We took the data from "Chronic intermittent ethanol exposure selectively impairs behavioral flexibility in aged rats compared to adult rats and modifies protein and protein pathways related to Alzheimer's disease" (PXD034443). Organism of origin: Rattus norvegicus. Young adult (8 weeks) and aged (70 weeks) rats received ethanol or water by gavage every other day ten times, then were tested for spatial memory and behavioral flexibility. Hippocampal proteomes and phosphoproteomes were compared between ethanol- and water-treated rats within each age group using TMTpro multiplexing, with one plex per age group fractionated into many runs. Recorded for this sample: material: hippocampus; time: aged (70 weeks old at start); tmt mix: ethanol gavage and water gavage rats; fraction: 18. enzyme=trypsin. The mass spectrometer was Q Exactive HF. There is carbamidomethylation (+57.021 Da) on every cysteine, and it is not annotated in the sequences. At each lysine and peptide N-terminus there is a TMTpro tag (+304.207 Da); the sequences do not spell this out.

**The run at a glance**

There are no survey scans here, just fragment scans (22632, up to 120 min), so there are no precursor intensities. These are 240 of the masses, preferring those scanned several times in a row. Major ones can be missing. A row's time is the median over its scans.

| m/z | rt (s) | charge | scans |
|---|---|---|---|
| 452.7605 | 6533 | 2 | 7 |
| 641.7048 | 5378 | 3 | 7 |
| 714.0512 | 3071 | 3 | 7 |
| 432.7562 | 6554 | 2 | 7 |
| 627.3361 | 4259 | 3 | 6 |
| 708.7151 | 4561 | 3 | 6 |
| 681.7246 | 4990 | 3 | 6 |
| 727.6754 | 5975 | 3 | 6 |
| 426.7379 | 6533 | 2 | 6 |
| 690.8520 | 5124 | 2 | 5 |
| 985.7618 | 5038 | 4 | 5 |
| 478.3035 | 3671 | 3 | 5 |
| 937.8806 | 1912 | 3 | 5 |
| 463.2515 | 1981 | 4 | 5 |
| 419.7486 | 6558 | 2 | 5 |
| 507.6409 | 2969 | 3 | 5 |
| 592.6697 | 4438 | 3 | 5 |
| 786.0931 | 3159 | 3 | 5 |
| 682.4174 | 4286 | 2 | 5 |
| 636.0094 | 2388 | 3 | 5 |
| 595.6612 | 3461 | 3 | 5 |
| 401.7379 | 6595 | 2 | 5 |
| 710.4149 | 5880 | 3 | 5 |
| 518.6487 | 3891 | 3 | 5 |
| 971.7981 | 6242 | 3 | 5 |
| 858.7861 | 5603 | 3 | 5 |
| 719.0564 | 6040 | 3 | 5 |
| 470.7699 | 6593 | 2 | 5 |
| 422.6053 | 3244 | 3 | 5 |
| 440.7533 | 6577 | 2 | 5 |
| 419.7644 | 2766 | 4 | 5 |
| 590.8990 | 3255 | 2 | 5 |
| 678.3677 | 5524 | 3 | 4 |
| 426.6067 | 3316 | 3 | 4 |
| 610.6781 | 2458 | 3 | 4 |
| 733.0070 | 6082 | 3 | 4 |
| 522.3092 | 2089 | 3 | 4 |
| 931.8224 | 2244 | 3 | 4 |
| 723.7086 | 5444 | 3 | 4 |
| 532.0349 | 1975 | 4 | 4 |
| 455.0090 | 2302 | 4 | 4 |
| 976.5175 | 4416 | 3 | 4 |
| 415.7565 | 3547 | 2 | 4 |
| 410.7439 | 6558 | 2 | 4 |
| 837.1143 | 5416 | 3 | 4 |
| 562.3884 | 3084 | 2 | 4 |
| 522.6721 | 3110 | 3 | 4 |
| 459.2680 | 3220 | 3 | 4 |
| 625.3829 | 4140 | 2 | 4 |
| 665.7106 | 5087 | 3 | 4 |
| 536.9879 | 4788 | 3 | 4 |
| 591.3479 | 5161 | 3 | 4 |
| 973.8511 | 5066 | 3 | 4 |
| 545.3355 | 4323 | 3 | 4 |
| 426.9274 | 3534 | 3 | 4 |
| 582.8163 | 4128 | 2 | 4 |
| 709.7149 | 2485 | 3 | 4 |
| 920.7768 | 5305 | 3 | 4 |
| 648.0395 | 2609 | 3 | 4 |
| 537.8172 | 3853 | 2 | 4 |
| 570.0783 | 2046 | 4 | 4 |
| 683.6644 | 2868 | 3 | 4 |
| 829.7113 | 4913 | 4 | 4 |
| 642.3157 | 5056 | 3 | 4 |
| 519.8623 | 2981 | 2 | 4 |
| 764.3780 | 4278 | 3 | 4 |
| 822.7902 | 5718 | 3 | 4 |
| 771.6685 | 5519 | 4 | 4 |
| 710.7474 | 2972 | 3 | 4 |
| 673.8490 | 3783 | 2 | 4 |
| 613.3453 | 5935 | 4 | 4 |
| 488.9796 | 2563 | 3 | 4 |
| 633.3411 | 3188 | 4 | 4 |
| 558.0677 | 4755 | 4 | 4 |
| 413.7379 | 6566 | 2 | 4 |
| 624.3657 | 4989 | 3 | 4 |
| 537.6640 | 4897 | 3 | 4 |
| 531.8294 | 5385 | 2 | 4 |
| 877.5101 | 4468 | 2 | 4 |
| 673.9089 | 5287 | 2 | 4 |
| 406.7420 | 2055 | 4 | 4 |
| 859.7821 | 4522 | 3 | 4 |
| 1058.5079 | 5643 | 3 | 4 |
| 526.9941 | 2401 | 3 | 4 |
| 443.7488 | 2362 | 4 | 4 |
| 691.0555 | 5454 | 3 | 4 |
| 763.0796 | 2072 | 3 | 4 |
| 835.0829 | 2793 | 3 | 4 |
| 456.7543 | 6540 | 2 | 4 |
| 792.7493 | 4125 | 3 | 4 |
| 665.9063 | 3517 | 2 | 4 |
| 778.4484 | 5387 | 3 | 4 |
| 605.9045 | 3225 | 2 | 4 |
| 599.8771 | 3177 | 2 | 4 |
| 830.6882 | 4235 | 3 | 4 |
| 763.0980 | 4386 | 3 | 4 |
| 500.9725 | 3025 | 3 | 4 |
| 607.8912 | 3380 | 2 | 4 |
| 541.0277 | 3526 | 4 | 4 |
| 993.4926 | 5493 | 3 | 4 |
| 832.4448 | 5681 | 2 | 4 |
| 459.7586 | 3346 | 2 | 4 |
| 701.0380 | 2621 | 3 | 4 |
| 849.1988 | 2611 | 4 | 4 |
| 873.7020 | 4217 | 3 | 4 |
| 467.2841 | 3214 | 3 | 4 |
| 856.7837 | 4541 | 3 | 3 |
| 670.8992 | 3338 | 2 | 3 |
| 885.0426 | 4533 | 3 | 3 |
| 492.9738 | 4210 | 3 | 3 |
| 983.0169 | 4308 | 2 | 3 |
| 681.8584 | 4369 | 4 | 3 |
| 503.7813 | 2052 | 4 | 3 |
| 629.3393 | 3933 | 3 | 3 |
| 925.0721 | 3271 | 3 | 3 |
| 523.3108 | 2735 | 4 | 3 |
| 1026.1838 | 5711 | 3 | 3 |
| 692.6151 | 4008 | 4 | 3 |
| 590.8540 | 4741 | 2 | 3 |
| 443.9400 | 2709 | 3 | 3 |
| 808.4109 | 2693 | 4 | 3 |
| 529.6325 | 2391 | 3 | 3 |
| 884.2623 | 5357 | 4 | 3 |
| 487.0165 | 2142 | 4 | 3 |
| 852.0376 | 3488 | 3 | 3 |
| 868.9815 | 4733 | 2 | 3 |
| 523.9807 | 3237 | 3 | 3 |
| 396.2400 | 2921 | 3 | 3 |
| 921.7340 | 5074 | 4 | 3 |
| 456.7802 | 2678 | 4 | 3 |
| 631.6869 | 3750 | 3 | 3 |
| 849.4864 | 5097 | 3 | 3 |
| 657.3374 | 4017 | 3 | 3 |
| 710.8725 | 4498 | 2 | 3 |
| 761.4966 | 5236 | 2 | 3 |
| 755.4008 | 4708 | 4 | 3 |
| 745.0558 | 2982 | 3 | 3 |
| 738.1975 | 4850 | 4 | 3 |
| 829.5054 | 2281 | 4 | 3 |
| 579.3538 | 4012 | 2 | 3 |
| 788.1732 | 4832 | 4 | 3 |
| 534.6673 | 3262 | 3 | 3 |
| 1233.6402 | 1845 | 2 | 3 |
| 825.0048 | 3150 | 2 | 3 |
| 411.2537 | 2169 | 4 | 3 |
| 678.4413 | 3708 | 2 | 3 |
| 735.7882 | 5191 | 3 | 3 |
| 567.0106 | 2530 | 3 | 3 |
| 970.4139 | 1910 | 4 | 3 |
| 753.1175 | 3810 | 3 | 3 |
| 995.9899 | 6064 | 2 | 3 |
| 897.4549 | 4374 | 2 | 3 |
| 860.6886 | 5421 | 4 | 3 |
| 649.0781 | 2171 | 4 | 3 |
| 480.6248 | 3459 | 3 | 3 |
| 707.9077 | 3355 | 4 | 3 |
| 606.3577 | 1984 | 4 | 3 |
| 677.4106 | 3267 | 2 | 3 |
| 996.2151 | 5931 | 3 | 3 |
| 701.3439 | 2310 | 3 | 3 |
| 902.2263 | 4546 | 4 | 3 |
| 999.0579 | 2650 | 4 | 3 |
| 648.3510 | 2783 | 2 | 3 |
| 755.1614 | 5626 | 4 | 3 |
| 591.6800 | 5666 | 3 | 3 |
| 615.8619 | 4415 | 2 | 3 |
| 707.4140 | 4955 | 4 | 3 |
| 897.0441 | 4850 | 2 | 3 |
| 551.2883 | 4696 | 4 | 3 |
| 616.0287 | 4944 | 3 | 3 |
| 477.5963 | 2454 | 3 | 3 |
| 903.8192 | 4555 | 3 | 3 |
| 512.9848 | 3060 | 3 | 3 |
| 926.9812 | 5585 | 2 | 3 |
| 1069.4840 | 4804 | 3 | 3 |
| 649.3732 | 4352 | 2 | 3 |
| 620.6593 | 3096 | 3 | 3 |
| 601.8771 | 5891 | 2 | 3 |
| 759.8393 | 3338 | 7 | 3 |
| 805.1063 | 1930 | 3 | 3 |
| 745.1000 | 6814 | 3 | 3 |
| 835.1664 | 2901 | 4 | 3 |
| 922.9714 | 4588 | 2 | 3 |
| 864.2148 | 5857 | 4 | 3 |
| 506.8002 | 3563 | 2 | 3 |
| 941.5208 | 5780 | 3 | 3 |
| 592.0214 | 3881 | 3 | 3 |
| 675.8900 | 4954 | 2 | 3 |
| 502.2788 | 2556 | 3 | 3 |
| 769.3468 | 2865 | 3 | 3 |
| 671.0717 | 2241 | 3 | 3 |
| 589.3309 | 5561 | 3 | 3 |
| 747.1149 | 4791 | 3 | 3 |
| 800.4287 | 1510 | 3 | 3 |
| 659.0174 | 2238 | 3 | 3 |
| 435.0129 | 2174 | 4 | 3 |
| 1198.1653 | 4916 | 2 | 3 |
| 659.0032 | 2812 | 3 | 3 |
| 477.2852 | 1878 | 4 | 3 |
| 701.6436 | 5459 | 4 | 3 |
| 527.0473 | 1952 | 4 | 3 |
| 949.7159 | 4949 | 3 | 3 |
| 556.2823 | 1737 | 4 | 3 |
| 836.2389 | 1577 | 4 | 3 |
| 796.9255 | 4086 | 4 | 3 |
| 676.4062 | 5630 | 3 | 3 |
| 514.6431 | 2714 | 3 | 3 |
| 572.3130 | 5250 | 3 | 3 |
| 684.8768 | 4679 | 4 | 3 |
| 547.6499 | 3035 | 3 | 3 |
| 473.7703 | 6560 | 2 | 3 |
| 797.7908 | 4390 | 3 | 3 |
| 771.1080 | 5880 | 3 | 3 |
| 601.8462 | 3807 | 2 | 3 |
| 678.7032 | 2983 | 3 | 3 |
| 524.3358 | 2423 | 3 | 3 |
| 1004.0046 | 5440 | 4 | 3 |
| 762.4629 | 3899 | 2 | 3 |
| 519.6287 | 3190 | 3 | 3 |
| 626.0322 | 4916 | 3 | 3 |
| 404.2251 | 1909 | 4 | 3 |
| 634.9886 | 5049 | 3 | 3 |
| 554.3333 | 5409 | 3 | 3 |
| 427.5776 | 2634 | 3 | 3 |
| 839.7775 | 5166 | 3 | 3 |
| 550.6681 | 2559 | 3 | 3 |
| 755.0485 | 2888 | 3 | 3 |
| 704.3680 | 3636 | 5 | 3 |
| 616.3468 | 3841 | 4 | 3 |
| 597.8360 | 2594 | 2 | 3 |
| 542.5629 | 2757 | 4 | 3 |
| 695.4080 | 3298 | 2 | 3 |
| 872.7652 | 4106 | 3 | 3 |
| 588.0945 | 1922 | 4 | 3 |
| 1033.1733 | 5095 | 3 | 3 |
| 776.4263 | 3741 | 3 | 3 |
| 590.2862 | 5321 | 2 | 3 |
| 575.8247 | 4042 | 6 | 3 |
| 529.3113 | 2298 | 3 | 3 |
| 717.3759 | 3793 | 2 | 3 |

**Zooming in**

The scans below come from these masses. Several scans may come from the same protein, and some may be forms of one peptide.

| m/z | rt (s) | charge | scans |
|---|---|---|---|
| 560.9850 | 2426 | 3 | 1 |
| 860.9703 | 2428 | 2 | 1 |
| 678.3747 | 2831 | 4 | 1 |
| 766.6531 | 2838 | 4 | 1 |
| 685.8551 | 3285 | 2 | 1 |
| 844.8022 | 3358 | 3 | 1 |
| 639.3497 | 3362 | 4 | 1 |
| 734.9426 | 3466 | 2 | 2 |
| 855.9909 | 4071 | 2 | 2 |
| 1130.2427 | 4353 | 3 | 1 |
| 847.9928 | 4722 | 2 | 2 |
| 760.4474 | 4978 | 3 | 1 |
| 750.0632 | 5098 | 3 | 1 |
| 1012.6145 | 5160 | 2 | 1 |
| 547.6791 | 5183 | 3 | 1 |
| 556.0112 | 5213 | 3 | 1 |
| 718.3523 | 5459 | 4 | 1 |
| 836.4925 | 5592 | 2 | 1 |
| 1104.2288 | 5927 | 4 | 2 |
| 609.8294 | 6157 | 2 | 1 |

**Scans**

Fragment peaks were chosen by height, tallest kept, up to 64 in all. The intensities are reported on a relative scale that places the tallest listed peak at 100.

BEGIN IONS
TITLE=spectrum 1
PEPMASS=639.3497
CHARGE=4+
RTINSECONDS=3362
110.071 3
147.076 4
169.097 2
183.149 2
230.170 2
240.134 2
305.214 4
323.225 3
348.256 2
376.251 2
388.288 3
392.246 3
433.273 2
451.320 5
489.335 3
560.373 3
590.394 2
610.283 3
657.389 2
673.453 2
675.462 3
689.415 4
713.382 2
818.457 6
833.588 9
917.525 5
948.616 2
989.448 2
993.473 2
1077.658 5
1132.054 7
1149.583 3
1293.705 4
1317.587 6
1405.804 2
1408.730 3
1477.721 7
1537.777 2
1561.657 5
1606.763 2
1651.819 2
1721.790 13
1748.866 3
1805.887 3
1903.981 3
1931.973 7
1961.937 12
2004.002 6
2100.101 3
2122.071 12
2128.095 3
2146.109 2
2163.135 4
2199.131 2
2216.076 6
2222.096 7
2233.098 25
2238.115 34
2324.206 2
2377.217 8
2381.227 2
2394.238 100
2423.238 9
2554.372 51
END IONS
Leading candidate: SPPAVQQDNVDEDLIRK with a sodium ion in place of a proton (+21.982 Da); the site is not settled - possible
From: Ubiquitin-like modifier-activating enzyme 1 (Uba1, Q5U300), if the peptide is right
Assignments: 451.320 [y1] | 833.588 [y4] | 948.616 [y5] | 1077.658 [y6] | 1405.804 [y9] | 2163.135 [y16] | 392.246 [b1] | 657.389 [b4] | 1149.583 [b8] | 1477.721 [b11] | 1606.763 [b12] | 1721.790 [b13] | 590.394 [y2-NH3] | 2146.109 [y16-NH3] | 2554.372 [parent] | 305.214 [cleaved tag]

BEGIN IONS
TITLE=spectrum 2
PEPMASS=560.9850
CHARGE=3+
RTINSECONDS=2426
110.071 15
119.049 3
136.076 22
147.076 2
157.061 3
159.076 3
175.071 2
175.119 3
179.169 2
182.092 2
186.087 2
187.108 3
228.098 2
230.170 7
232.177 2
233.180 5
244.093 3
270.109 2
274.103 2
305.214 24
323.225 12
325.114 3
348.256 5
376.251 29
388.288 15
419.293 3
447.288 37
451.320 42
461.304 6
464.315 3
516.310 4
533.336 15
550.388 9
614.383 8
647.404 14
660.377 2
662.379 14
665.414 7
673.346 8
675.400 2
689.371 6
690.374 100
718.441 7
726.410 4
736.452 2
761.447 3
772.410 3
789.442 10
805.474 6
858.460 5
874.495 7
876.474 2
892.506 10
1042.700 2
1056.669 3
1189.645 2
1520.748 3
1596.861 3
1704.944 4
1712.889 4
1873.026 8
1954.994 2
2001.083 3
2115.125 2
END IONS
Leading candidate: AANEVSS(-h2o)ADVK - likely; else AANEVSSAD(-h2o)VK - unlikely
Same sequence; the site is what is uncertain.
From: Limbic system-associated membrane protein (Lsamp, Q62813)
Assignments, assuming the first: 451.320 [y1] | 550.388 [y2] | 665.414 [y3] | 736.452 [y4] | 805.474 [y5] | 892.506 [y6] | 376.251 [b1] | 447.288 [b2] | 690.374 [b4] | 789.442 [b5] | 876.474 [b6] | 647.404 [y3-H2O] | 718.441 [y4-H2O] | 874.495 [y6-H2O] | 673.346 [b4-NH3] | 772.410 [b5-NH3] | 858.460 [b6-H2O] | 348.256 [a1] | 419.293 [a2] | 533.336 [a3] | 662.379 [a4] | 761.447 [a5] | 157.061 [SS(-h2o) internal] | 186.087 [AN internal] | 187.108 [VS internal] | 228.098 [SS(-h2o)A internal] | 244.093 [NE internal] | 305.214 [cleaved tag]

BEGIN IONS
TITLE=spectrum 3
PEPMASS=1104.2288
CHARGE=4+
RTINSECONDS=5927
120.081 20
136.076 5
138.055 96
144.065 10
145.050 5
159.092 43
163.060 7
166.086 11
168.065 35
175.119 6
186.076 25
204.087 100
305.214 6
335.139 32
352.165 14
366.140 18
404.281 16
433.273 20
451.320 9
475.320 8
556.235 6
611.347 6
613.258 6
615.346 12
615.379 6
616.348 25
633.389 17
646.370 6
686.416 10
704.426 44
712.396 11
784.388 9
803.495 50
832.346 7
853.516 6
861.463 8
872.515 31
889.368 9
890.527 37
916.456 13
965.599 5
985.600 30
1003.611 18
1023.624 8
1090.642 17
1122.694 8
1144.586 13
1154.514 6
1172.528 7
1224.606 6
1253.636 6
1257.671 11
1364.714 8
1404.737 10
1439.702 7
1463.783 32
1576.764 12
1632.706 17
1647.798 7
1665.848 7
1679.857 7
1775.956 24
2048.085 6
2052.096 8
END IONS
Leading candidate: no reliable match

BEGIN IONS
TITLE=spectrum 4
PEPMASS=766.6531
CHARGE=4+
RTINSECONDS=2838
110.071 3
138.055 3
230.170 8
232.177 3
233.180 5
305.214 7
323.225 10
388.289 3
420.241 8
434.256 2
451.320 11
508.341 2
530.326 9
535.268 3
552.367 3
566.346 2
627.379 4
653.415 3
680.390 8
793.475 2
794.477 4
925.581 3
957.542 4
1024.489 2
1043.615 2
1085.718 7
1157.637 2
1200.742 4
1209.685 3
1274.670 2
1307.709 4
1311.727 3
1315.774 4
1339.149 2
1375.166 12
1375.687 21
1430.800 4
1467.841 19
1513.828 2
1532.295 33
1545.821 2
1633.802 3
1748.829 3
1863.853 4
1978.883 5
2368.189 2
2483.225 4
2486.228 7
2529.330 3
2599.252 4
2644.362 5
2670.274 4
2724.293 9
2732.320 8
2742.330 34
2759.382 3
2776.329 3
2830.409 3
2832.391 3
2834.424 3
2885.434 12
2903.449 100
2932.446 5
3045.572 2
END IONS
Leading candidate: N(deam)DESGFMKDDDDKTTK - confident
From: Pro-MCH (Pmch, P14200)
Assignments: 451.320 [y1] | 552.367 [y2] | 653.415 [y3] | 1085.718 [y4] | 1200.742 [y5] | 1315.774 [y6] | 1430.800 [y7] | 1545.821 [y8] | 2529.330 [y14] | 2644.362 [y15] | 420.241 [b1] | 535.268 [b2] | 1633.802 [b9] | 1748.829 [b10] | 1863.853 [b11] | 1978.883 [b12] | 1532.295 [parent++] | 305.214 [cleaved tag]

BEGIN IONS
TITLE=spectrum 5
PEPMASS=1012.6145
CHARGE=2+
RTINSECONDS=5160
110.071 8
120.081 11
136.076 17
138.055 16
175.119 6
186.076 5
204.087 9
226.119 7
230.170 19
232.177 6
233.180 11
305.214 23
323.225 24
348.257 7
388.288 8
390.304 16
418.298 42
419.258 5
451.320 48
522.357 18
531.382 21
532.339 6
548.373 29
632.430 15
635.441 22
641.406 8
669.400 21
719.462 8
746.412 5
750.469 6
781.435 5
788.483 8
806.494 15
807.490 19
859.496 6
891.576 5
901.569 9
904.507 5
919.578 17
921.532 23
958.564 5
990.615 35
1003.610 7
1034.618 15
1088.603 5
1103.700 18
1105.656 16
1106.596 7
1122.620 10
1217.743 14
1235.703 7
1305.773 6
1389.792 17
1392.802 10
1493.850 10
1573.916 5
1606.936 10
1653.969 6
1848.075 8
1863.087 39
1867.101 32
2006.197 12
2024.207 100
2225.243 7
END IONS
Leading candidate: ILTSSLALNGDLAK - confident
From: Tankyrase 1 binding protein 1 (Tnks1bp1, D3ZF26)
Assignments: 451.320 [y1] | 522.357 [y2] | 635.441 [y3] | 750.469 [y4] | 807.490 [y5] | 921.532 [y6] | 1034.618 [y7] | 1105.656 [y8] | 1305.773 [y10] | 1392.802 [y11] | 1493.850 [y12] | 1606.936 [y13] | 418.298 [b1] | 531.382 [b2] | 632.430 [b3] | 719.462 [b4] | 806.494 [b5] | 919.578 [b6] | 990.615 [b7] | 1103.700 [b8] | 1217.743 [b9] | 1389.792 [b11] | 1573.916 [b13] | 904.507 [y6-NH3] | 788.483 [b5-H2O] | 901.569 [b6-H2O] | 390.304 [a1] | 1003.610 [parent-H2O++] | 305.214 [cleaved tag]

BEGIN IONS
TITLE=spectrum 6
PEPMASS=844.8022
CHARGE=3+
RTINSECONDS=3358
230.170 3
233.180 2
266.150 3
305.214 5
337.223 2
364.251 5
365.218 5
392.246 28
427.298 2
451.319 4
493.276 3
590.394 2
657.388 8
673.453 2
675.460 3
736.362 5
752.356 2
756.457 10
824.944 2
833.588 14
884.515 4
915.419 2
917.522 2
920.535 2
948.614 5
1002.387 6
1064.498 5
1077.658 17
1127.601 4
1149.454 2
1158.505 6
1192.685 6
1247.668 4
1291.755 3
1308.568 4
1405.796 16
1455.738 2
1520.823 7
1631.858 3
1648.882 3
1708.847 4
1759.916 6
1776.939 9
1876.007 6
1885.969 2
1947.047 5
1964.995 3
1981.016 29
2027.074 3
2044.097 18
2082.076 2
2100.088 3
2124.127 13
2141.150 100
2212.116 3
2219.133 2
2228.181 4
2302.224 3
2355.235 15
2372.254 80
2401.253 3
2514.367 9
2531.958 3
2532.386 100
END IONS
Leading candidate: SPPAVQQDNVDEDLIRK - confident
From: Ubiquitin-like modifier-activating enzyme 1 (Uba1, Q5U300)
Assignments: 451.319 [y1] | 833.588 [y4] | 948.614 [y5] | 1077.658 [y6] | 1192.685 [y7] | 1291.755 [y8] | 1405.796 [y9] | 1520.823 [y10] | 1648.882 [y11] | 824.944 [y11++] | 1776.939 [y12] | 1876.007 [y13] | 1947.047 [y14] | 2044.097 [y15] | 2141.150 [y16] | 392.246 [b1] | 657.388 [b4] | 756.457 [b5] | 884.515 [b6] | 1127.601 [b8] | 1455.738 [b11] | 2082.076 [b16] | 590.394 [y2-NH3] | 1631.858 [y11-NH3] | 1759.916 [y12-NH3] | 2027.074 [y15-NH3] | 2124.127 [y16-NH3] | 364.251 [a1] | 2532.386 [parent] | 266.150 [PPA internal] | 365.218 [PPAV internal] | 493.276 [PPAVQ internal] | 305.214 [cleaved tag]

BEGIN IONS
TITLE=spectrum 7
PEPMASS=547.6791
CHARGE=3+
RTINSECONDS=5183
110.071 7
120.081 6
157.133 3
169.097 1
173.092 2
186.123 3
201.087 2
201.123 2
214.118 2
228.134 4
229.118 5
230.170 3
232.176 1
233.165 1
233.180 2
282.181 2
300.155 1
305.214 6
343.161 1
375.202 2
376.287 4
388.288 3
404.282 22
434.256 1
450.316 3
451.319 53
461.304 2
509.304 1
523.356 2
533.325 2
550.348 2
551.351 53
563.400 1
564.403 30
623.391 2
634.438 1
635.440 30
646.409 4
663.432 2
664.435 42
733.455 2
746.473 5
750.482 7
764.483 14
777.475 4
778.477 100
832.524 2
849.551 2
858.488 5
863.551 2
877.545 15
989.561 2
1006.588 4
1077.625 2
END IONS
Leading candidate: VFLNVEALK - confident
From: DENN domain containing 10 (Dennd10, A0ABK0LUV8)
Assignments: 451.319 [y1] | 564.403 [y2] | 635.440 [y3] | 764.483 [y4] | 863.551 [y5] | 404.282 [b1] | 551.351 [b2] | 664.435 [b3] | 778.477 [b4] | 877.545 [b5] | 1006.588 [b6] | 1077.625 [b7] | 746.473 [y4-H2O] | 989.561 [b6-NH3] | 376.287 [a1] | 523.356 [a2] | 750.482 [a4] | 849.551 [a5] | 173.092 [EA-CO internal] | 186.123 [NV-CO internal] | 201.087 [EA internal] | 201.123 [VE-CO internal] | 214.118 [NV internal] | 228.134 [LN internal] | 229.118 [VE internal] | 300.155 [VEA internal] | 343.161 [NVE internal] | 375.202 [FLN internal] | 120.081 [immonium F] | 305.214 [cleaved tag]

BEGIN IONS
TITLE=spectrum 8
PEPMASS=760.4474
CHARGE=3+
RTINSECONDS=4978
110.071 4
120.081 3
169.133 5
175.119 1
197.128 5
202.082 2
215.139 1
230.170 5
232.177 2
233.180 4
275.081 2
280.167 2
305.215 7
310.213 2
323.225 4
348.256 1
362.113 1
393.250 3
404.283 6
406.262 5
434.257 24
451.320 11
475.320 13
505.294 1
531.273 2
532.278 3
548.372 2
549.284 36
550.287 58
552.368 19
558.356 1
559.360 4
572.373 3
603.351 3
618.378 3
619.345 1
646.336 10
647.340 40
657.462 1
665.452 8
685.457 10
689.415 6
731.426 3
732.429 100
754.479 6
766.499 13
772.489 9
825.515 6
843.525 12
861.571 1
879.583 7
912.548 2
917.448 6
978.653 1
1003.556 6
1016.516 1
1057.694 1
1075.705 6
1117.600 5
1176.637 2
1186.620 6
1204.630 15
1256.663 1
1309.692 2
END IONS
Leading candidate: VAPLSACNSPVLTLTK - confident
From: Solute carrier family 35, member F3 (Slc35f3, A0A8I6ASV5)
Assignments: 451.320 [y1] | 552.368 [y2] | 665.452 [y3] | 766.499 [y4] | 879.583 [y5] | 978.653 [y6] | 1075.705 [y7] | 404.283 [b1] | 475.320 [b2] | 572.373 [b3] | 685.457 [b4] | 772.489 [b5] | 843.525 [b6] | 1003.556 [b7] | 1117.600 [b8] | 1204.630 [b9] | 861.571 [y5-H2O] | 1057.694 [y7-H2O] | 754.479 [b5-H2O] | 825.515 [b6-H2O] | 1186.620 [b9-H2O] | 657.462 [a4] | 1176.637 [a9] | 310.213 [PVL internal] | 362.113 [CNS internal] | 305.215 [cleaved tag]

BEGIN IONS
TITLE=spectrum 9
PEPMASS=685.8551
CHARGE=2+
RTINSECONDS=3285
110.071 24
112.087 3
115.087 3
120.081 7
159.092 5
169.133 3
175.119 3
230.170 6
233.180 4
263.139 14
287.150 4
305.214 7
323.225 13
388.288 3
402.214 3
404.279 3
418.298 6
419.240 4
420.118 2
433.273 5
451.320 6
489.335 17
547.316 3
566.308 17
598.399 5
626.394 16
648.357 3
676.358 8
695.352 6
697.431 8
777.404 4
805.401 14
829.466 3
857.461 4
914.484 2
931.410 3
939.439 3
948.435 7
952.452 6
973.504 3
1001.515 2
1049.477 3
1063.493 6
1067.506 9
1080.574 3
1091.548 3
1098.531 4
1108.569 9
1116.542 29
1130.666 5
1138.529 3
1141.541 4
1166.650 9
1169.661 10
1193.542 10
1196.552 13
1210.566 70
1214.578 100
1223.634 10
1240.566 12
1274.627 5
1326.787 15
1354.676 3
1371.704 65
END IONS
Leading candidate: QNEEFRPF - confident
From: Protein RER1 (Rer1, Q498C8)
Assignments: 263.139 [y2] | 419.240 [y3] | 566.308 [y4] | 695.352 [y5] | 433.273 [b1] | 547.316 [b2] | 676.358 [b3] | 805.401 [b4] | 1108.569 [b6] | 402.214 [y3-NH3] | 1091.548 [b6-NH3] | 648.357 [a3] | 777.404 [a4] | 1080.574 [a6] | 112.087 [immonium R-NH3] | 120.081 [immonium F] | 305.214 [cleaved tag]

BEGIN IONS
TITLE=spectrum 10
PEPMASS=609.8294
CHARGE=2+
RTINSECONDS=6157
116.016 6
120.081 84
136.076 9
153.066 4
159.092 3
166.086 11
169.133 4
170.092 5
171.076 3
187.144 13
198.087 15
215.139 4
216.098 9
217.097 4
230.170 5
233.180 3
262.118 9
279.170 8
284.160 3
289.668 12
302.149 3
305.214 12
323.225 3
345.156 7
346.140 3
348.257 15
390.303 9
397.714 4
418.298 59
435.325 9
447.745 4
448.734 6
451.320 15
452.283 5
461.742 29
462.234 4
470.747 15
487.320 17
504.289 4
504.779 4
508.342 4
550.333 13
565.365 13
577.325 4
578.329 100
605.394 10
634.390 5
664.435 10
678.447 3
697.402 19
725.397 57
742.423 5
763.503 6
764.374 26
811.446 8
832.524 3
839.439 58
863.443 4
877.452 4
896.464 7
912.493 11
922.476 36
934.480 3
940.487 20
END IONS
Leading candidate: LCFNTLF - confident
From: Isoform 2 of Protein NDRG4 (Ndrg4, Q9Z2L9-2) (or a close relative)
Assignments: 166.086 [y1] | 279.170 [y2] | 418.298 [b1] | 578.329 [b2] | 725.397 [b3] | 839.439 [b4] | 940.487 [b5] | 922.476 [b5-H2O] | 390.303 [a1] | 550.333 [a2] | 697.402 [a3] | 811.446 [a4] | 912.493 [a5] | 187.144 [TL-CO internal] | 198.087 [NT-H2O internal] | 215.139 [TL internal] | 216.098 [NT internal] | 262.118 [FN internal] | 120.081 [immonium F] | 305.214 [cleaved tag]

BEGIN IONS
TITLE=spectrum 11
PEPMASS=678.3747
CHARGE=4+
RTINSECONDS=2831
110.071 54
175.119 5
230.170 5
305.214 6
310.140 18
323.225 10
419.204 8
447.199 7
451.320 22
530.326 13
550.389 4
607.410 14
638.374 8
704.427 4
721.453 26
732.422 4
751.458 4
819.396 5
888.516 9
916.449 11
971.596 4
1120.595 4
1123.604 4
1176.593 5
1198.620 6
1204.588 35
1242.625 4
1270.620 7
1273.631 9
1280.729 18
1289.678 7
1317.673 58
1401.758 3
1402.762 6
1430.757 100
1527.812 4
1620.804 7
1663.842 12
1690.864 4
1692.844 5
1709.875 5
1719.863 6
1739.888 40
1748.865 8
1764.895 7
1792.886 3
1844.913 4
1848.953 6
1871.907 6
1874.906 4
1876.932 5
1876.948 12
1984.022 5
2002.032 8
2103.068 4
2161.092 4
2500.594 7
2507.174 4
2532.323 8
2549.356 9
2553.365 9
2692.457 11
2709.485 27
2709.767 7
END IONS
Leading candidate: AANRDENEIIPPDHLNGVK - confident
From: 45 kDa calcium-binding protein (Sdf4, Q91ZS3)
Assignments: 451.320 [y1] | 550.389 [y2] | 607.410 [y3] | 721.453 [y4] | 971.596 [y6] | 1280.729 [y9] | 1204.588 [b8] | 1317.673 [b9] | 1430.757 [b10] | 1527.812 [b11] | 1739.888 [b13] | 1876.948 [b14] | 2161.092 [b17] | 704.427 [y4-NH3] | 1123.604 [y17-H2O++] | 1176.593 [a8] | 1289.678 [a9] | 1402.762 [a10] | 1848.953 [a14] | 310.140 [PPD internal] | 447.199 [PPDH internal] | 110.071 [immonium H] | 305.214 [cleaved tag]

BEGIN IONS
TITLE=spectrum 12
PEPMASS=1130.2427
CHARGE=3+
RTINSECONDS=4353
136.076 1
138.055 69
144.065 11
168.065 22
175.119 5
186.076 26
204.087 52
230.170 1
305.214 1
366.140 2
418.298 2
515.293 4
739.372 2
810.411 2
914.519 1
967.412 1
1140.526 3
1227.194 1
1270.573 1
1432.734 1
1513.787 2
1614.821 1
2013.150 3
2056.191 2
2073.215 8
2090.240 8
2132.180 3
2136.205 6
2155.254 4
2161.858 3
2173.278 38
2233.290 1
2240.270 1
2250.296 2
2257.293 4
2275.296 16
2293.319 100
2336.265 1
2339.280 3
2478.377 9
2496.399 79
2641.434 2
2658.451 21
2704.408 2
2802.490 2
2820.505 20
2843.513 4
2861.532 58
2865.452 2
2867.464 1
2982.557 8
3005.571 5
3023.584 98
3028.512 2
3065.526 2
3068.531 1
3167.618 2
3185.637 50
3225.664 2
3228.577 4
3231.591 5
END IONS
Leading candidate: no peptide assigned

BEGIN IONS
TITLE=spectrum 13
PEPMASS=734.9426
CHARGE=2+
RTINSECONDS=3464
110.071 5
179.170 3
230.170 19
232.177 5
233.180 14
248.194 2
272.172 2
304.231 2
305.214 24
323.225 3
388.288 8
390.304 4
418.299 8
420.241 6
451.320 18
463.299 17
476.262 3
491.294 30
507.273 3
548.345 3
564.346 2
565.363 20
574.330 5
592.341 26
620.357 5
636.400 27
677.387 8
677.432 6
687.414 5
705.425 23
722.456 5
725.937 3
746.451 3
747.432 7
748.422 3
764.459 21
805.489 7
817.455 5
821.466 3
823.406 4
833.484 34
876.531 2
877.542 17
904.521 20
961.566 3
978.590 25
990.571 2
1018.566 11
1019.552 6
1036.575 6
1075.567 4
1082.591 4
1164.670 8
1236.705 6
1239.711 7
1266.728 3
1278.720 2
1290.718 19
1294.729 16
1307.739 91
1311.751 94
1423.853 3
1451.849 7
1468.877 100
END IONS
Leading candidate: WTLQANK - confident
From: Solute carrier family 15 member 2 (Slc15a2, Q63424)
Assignments: 451.320 [y1] | 565.363 [y2] | 636.400 [y3] | 764.459 [y4] | 877.542 [y5] | 978.590 [y6] | 491.294 [b1] | 592.341 [b2] | 705.425 [b3] | 833.484 [b4] | 904.521 [b5] | 1018.566 [b6] | 746.451 [y4-H2O] | 747.432 [y4-NH3] | 961.566 [y6-NH3] | 574.330 [b2-H2O] | 687.414 [b3-H2O] | 463.299 [a1] | 564.346 [a2] | 677.432 [a3] | 805.489 [a4] | 876.531 [a5] | 990.571 [a6] | 725.937 [parent-H2O++] | 1468.877 [parent] | 305.214 [cleaved tag]

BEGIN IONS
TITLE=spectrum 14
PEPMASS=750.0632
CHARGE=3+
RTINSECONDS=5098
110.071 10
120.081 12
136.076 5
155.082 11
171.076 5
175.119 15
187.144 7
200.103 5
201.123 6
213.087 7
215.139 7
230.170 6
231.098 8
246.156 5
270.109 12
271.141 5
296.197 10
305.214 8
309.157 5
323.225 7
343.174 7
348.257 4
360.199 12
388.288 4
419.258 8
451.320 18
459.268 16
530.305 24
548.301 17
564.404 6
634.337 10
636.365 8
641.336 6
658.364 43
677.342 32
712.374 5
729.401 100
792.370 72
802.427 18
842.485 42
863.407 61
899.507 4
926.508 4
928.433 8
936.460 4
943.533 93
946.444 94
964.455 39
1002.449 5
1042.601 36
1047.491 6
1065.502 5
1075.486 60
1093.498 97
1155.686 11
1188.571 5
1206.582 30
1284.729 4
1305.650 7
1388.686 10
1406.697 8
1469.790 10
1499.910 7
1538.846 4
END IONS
Leading candidate: NEEDATELVTLAQAVNAR - confident
From: Ubiquitin-like modifier-activating enzyme 1 (Uba1, Q5U300)
Assignments: 175.119 [y1] | 246.156 [y2] | 360.199 [y3] | 459.268 [y4] | 530.305 [y5] | 658.364 [y6] | 729.401 [y7] | 842.485 [y8] | 943.533 [y9] | 1042.601 [y10] | 1155.686 [y11] | 1284.729 [y12] | 419.258 [b1] | 548.301 [b2] | 677.342 [b3] | 792.370 [b4] | 863.407 [b5] | 964.455 [b6] | 1093.498 [b7] | 1206.582 [b8] | 1305.650 [b9] | 1406.697 [b10] | 343.174 [y3-NH3] | 641.336 [y6-NH3] | 712.374 [y7-NH3] | 926.508 [y9-NH3] | 946.444 [b6-H2O] | 1075.486 [b7-H2O] | 1188.571 [b8-H2O] | 1388.686 [b10-H2O] | 936.460 [a6] | 1065.502 [a7] | 187.144 [TL-CO internal] | 200.103 [AQ internal] | 201.123 [VT internal] | 213.087 [TE-H2O internal] | 215.139 [TL internal] | 231.098 [TE internal] | 271.141 [AQA internal] | 305.214 [cleaved tag]

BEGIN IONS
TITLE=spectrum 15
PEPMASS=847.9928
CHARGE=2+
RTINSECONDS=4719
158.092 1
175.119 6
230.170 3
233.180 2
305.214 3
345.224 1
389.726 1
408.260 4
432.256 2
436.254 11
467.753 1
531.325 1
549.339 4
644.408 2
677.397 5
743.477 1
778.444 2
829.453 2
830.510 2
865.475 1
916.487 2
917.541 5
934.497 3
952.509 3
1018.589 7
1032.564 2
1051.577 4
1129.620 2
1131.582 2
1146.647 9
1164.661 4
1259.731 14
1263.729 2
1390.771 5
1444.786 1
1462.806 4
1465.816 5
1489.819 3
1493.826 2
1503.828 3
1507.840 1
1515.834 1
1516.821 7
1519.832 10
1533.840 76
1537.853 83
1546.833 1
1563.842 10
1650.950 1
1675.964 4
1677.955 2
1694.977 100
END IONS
Leading candidate: MLQTSSVLVSGLR - confident
From: Ubiquitin-like modifier-activating enzyme 1 (Uba1, Q5U300)
Assignments: 175.119 [y1] | 345.224 [y3] | 432.256 [y4] | 531.325 [y5] | 644.408 [y6] | 743.477 [y7] | 830.510 [y8] | 917.541 [y9] | 1018.589 [y10] | 1146.647 [y11] | 1259.731 [y12] | 436.254 [b1] | 549.339 [b2] | 677.397 [b3] | 778.444 [b4] | 865.475 [b5] | 952.509 [b6] | 1051.577 [b7] | 1164.661 [b8] | 1263.729 [b9] | 158.092 [y1-NH3] | 1129.620 [y11-NH3] | 934.497 [b6-H2O] | 1503.828 [b12-NH3] | 408.260 [a1] | 1694.977 [parent] | 305.214 [cleaved tag]

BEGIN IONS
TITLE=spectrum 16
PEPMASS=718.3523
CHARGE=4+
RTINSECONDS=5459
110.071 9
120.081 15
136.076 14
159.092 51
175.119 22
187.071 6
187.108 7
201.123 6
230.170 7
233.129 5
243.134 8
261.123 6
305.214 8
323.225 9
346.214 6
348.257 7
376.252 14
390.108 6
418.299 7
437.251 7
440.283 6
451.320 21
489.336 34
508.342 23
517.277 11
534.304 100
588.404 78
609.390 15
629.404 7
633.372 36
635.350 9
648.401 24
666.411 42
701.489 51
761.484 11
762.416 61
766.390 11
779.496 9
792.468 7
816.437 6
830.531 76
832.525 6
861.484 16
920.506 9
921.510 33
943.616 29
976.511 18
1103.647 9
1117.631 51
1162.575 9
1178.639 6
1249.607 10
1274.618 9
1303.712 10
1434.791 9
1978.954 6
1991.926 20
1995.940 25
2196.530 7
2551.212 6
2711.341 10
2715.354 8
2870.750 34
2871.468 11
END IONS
Leading candidate: ALVLELCCNDESGEDVEVPYVR - confident
From: Ubiquitin-like modifier-activating enzyme 1 (Uba1, Q5U300)
Assignments: 175.119 [y1] | 437.251 [y3] | 534.304 [y4] | 633.372 [y5] | 762.416 [y6] | 861.484 [y7] | 976.511 [y8] | 1162.575 [y10] | 1249.607 [y11] | 376.252 [b1] | 489.336 [b2] | 588.404 [b3] | 701.489 [b4] | 830.531 [b5] | 943.616 [b6] | 1103.647 [b7] | 517.277 [y4-NH3] | 348.257 [a1] | 187.071 [GE internal] | 233.129 [PY-CO internal] | 243.134 [LE internal] | 261.123 [PY internal] | 390.108 [CND internal] | 136.076 [immonium Y] | 305.214 [cleaved tag]

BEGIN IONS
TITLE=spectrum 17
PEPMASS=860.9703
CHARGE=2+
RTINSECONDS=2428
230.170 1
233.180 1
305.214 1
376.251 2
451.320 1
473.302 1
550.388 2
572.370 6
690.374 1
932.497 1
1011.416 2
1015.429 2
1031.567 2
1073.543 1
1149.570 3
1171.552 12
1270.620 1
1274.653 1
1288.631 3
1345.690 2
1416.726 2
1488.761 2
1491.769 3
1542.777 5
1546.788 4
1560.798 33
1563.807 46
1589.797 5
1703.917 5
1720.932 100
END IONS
Leading candidate: AANEVSSADVK and a sodium ion in place of a proton (+21.982 Da), position not fixed by the fragments - possible
From: Limbic system-associated membrane protein (Lsamp, Q62813), if the peptide is right
Assignments: 451.320 [y1] | 550.388 [y2] | 932.497 [y6] | 1031.567 [y7] | 1274.653 [y9] | 1345.690 [y10] | 376.251 [b1] | 690.374 [b4] | 1171.552 [b9] | 1270.620 [b10] | 1720.932 [parent] | 305.214 [cleaved tag]

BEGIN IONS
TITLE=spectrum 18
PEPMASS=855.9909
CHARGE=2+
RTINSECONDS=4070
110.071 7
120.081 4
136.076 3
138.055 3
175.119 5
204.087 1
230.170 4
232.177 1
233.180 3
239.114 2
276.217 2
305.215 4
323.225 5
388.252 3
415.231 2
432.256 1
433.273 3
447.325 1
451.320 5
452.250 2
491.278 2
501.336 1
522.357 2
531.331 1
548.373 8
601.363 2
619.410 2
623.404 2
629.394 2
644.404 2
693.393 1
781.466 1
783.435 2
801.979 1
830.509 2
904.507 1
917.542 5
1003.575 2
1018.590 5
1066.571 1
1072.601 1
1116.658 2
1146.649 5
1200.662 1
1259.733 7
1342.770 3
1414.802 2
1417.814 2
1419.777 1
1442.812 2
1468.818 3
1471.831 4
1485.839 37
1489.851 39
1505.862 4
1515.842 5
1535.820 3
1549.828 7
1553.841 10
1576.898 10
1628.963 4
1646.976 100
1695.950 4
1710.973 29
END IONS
Relative to scan 15, this peptide measures about 16.00 Da heavier. Shared peaks include scan 15's y4, y5, y6, y8, y9, y10, y11 and y12. Shifted by that mass: scan 15's b1 to 452.250, b3 to 693.393.
Leading candidate: M(ox)LQTSSVLVSGLR - probable
From: Ubiquitin-like modifier-activating enzyme 1 (Uba1, Q5U300)
Assignments: 175.119 [y1] | 432.256 [y4] | 531.331 [y5] | 644.404 [y6] | 830.509 [y8] | 917.542 [y9] | 1018.590 [y10] | 1146.649 [y11] | 1259.733 [y12] | 452.250 [b1] | 693.393 [b3] | 415.231 [y4-NH3] | 501.336 [b2-CH4SO] | 629.394 [b3-CH4SO] | 904.507 [b6-CH4SO] | 1003.575 [b7-CH4SO] | 1116.658 [b8-CH4SO] | 1710.973 [parent] | 305.215 [cleaved tag]

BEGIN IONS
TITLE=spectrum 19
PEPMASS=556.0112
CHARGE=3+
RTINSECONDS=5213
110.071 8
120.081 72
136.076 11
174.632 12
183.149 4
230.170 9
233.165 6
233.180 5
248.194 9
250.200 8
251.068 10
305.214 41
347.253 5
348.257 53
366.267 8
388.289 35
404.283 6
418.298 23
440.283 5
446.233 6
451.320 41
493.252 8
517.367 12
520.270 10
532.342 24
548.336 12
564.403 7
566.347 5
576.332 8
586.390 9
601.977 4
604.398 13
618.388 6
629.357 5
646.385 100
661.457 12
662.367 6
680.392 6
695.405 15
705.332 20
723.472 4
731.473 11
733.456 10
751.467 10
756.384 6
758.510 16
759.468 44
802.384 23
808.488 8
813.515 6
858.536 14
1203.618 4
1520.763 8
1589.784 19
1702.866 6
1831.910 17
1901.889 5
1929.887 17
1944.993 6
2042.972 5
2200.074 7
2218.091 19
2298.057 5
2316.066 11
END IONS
Leading candidate: LNNLVLFD(-h2o)K - probable
From: Small ribosomal subunit protein eS25 (Rps25, P62853)
Assignments: 451.320 [y1] | 548.336 [y2] | 695.405 [y3] | 808.488 [y4] | 418.298 [b1] | 532.342 [b2] | 646.385 [b3] | 759.468 [b4] | 858.536 [b5] | 629.357 [b3-NH3] | 618.388 [a3] | 731.473 [a4] | 120.081 [immonium F] | 305.214 [cleaved tag]

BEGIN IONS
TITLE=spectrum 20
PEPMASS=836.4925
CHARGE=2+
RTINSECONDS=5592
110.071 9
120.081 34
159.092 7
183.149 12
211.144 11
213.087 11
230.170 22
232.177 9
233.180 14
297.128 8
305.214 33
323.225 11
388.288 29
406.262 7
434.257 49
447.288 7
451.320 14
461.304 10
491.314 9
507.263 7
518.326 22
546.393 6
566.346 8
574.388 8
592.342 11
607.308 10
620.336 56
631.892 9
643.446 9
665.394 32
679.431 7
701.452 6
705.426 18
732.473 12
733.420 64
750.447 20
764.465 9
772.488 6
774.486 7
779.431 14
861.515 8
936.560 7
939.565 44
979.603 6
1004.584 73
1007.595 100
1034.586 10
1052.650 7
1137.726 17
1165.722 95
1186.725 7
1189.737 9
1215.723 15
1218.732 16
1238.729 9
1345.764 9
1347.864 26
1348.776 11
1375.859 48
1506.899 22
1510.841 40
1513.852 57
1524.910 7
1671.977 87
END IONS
Leading candidate: EWIKPIMF - confident
From: Phosphoribosylformylglycinamidine synthase (Pfas, D4AB17)
Assignments: 297.128 [y2] | 507.263 [y4] | 939.565 [y5] | 1052.650 [y6] | 1238.729 [y7] | 434.257 [b1] | 620.336 [b2] | 733.420 [b3] | 1165.722 [b4] | 631.892 [b5++] | 1375.859 [b6] | 1506.899 [b7] | 679.431 [b6-H2O++] | 406.262 [a1] | 592.342 [a2] | 705.426 [a3] | 1137.726 [a4] | 1347.864 [a6] | 1671.977 [parent] | 643.446 [IKP internal] | 732.473 [WIK internal] | 774.486 [KPIM internal] | 120.081 [immonium F] | 159.092 [immonium W] | 305.214 [cleaved tag]

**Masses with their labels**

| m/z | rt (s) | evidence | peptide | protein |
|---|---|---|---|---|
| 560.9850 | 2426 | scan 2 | AANEVSS(-h2o)ADVK (site uncertain) | Lsamp |
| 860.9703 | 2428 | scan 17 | AANEVSSADVK + a sodium ion in place of a proton (+21.982 Da) (site open) (only a guess) | Lsamp, if the peptide is right |
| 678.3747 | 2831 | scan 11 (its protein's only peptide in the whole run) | AANRDENEIIPPDHLNGVK | Sdf4 (rests on one peptide) |
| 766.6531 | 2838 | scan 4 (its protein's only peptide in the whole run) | N(deam)DESGFMKDDDDKTTK | Pmch (rests on one peptide) |
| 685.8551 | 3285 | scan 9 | QNEEFRPF | Rer1 |
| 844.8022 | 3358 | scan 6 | SPPAVQQDNVDEDLIRK | Uba1 |
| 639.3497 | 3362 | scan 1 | SPPAVQQDNVDEDLIRK + a sodium ion in place of a proton (+21.982 Da) (site open) (only a guess) | Uba1, if the peptide is right |
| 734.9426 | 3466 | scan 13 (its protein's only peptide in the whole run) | WTLQANK | Slc15a2 (rests on one peptide) |
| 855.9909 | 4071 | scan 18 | M(ox)LQTSSVLVSGLR | Uba1 |
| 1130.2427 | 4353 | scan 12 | unknown | - |
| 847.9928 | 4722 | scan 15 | MLQTSSVLVSGLR | Uba1 |
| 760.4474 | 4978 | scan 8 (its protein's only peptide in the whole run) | VAPLSACNSPVLTLTK | Slc35f3 (rests on one peptide) |
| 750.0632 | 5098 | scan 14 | NEEDATELVTLAQAVNAR | Uba1 |
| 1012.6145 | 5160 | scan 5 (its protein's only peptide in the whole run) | ILTSSLALNGDLAK | Tnks1bp1 (rests on one peptide) |
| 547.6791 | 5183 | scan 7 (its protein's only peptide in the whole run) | VFLNVEALK | Dennd10 (rests on one peptide) |
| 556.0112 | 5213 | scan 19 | LNNLVLFD(-h2o)K | Rps25 |
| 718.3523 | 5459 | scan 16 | ALVLELCCNDESGEDVEVPYVR | Uba1 |
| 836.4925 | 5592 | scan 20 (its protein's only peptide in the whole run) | EWIKPIMF | Pfas (rests on one peptide) |
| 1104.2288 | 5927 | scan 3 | unknown | - |
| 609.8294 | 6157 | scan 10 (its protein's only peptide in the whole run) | LCFNTLF | Ndrg4 (or a close relative) (rests on one peptide) |

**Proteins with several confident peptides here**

- Scans 6, 14, 15, 16 and 18: 4 peptides of Ubiquitin-like modifier-activating enzyme 1 (Uba1, Q5U300). These scans cover residues 69-81, 351-385 and 1033-1054 of its 1058 residues. Scan 1 may belong here too.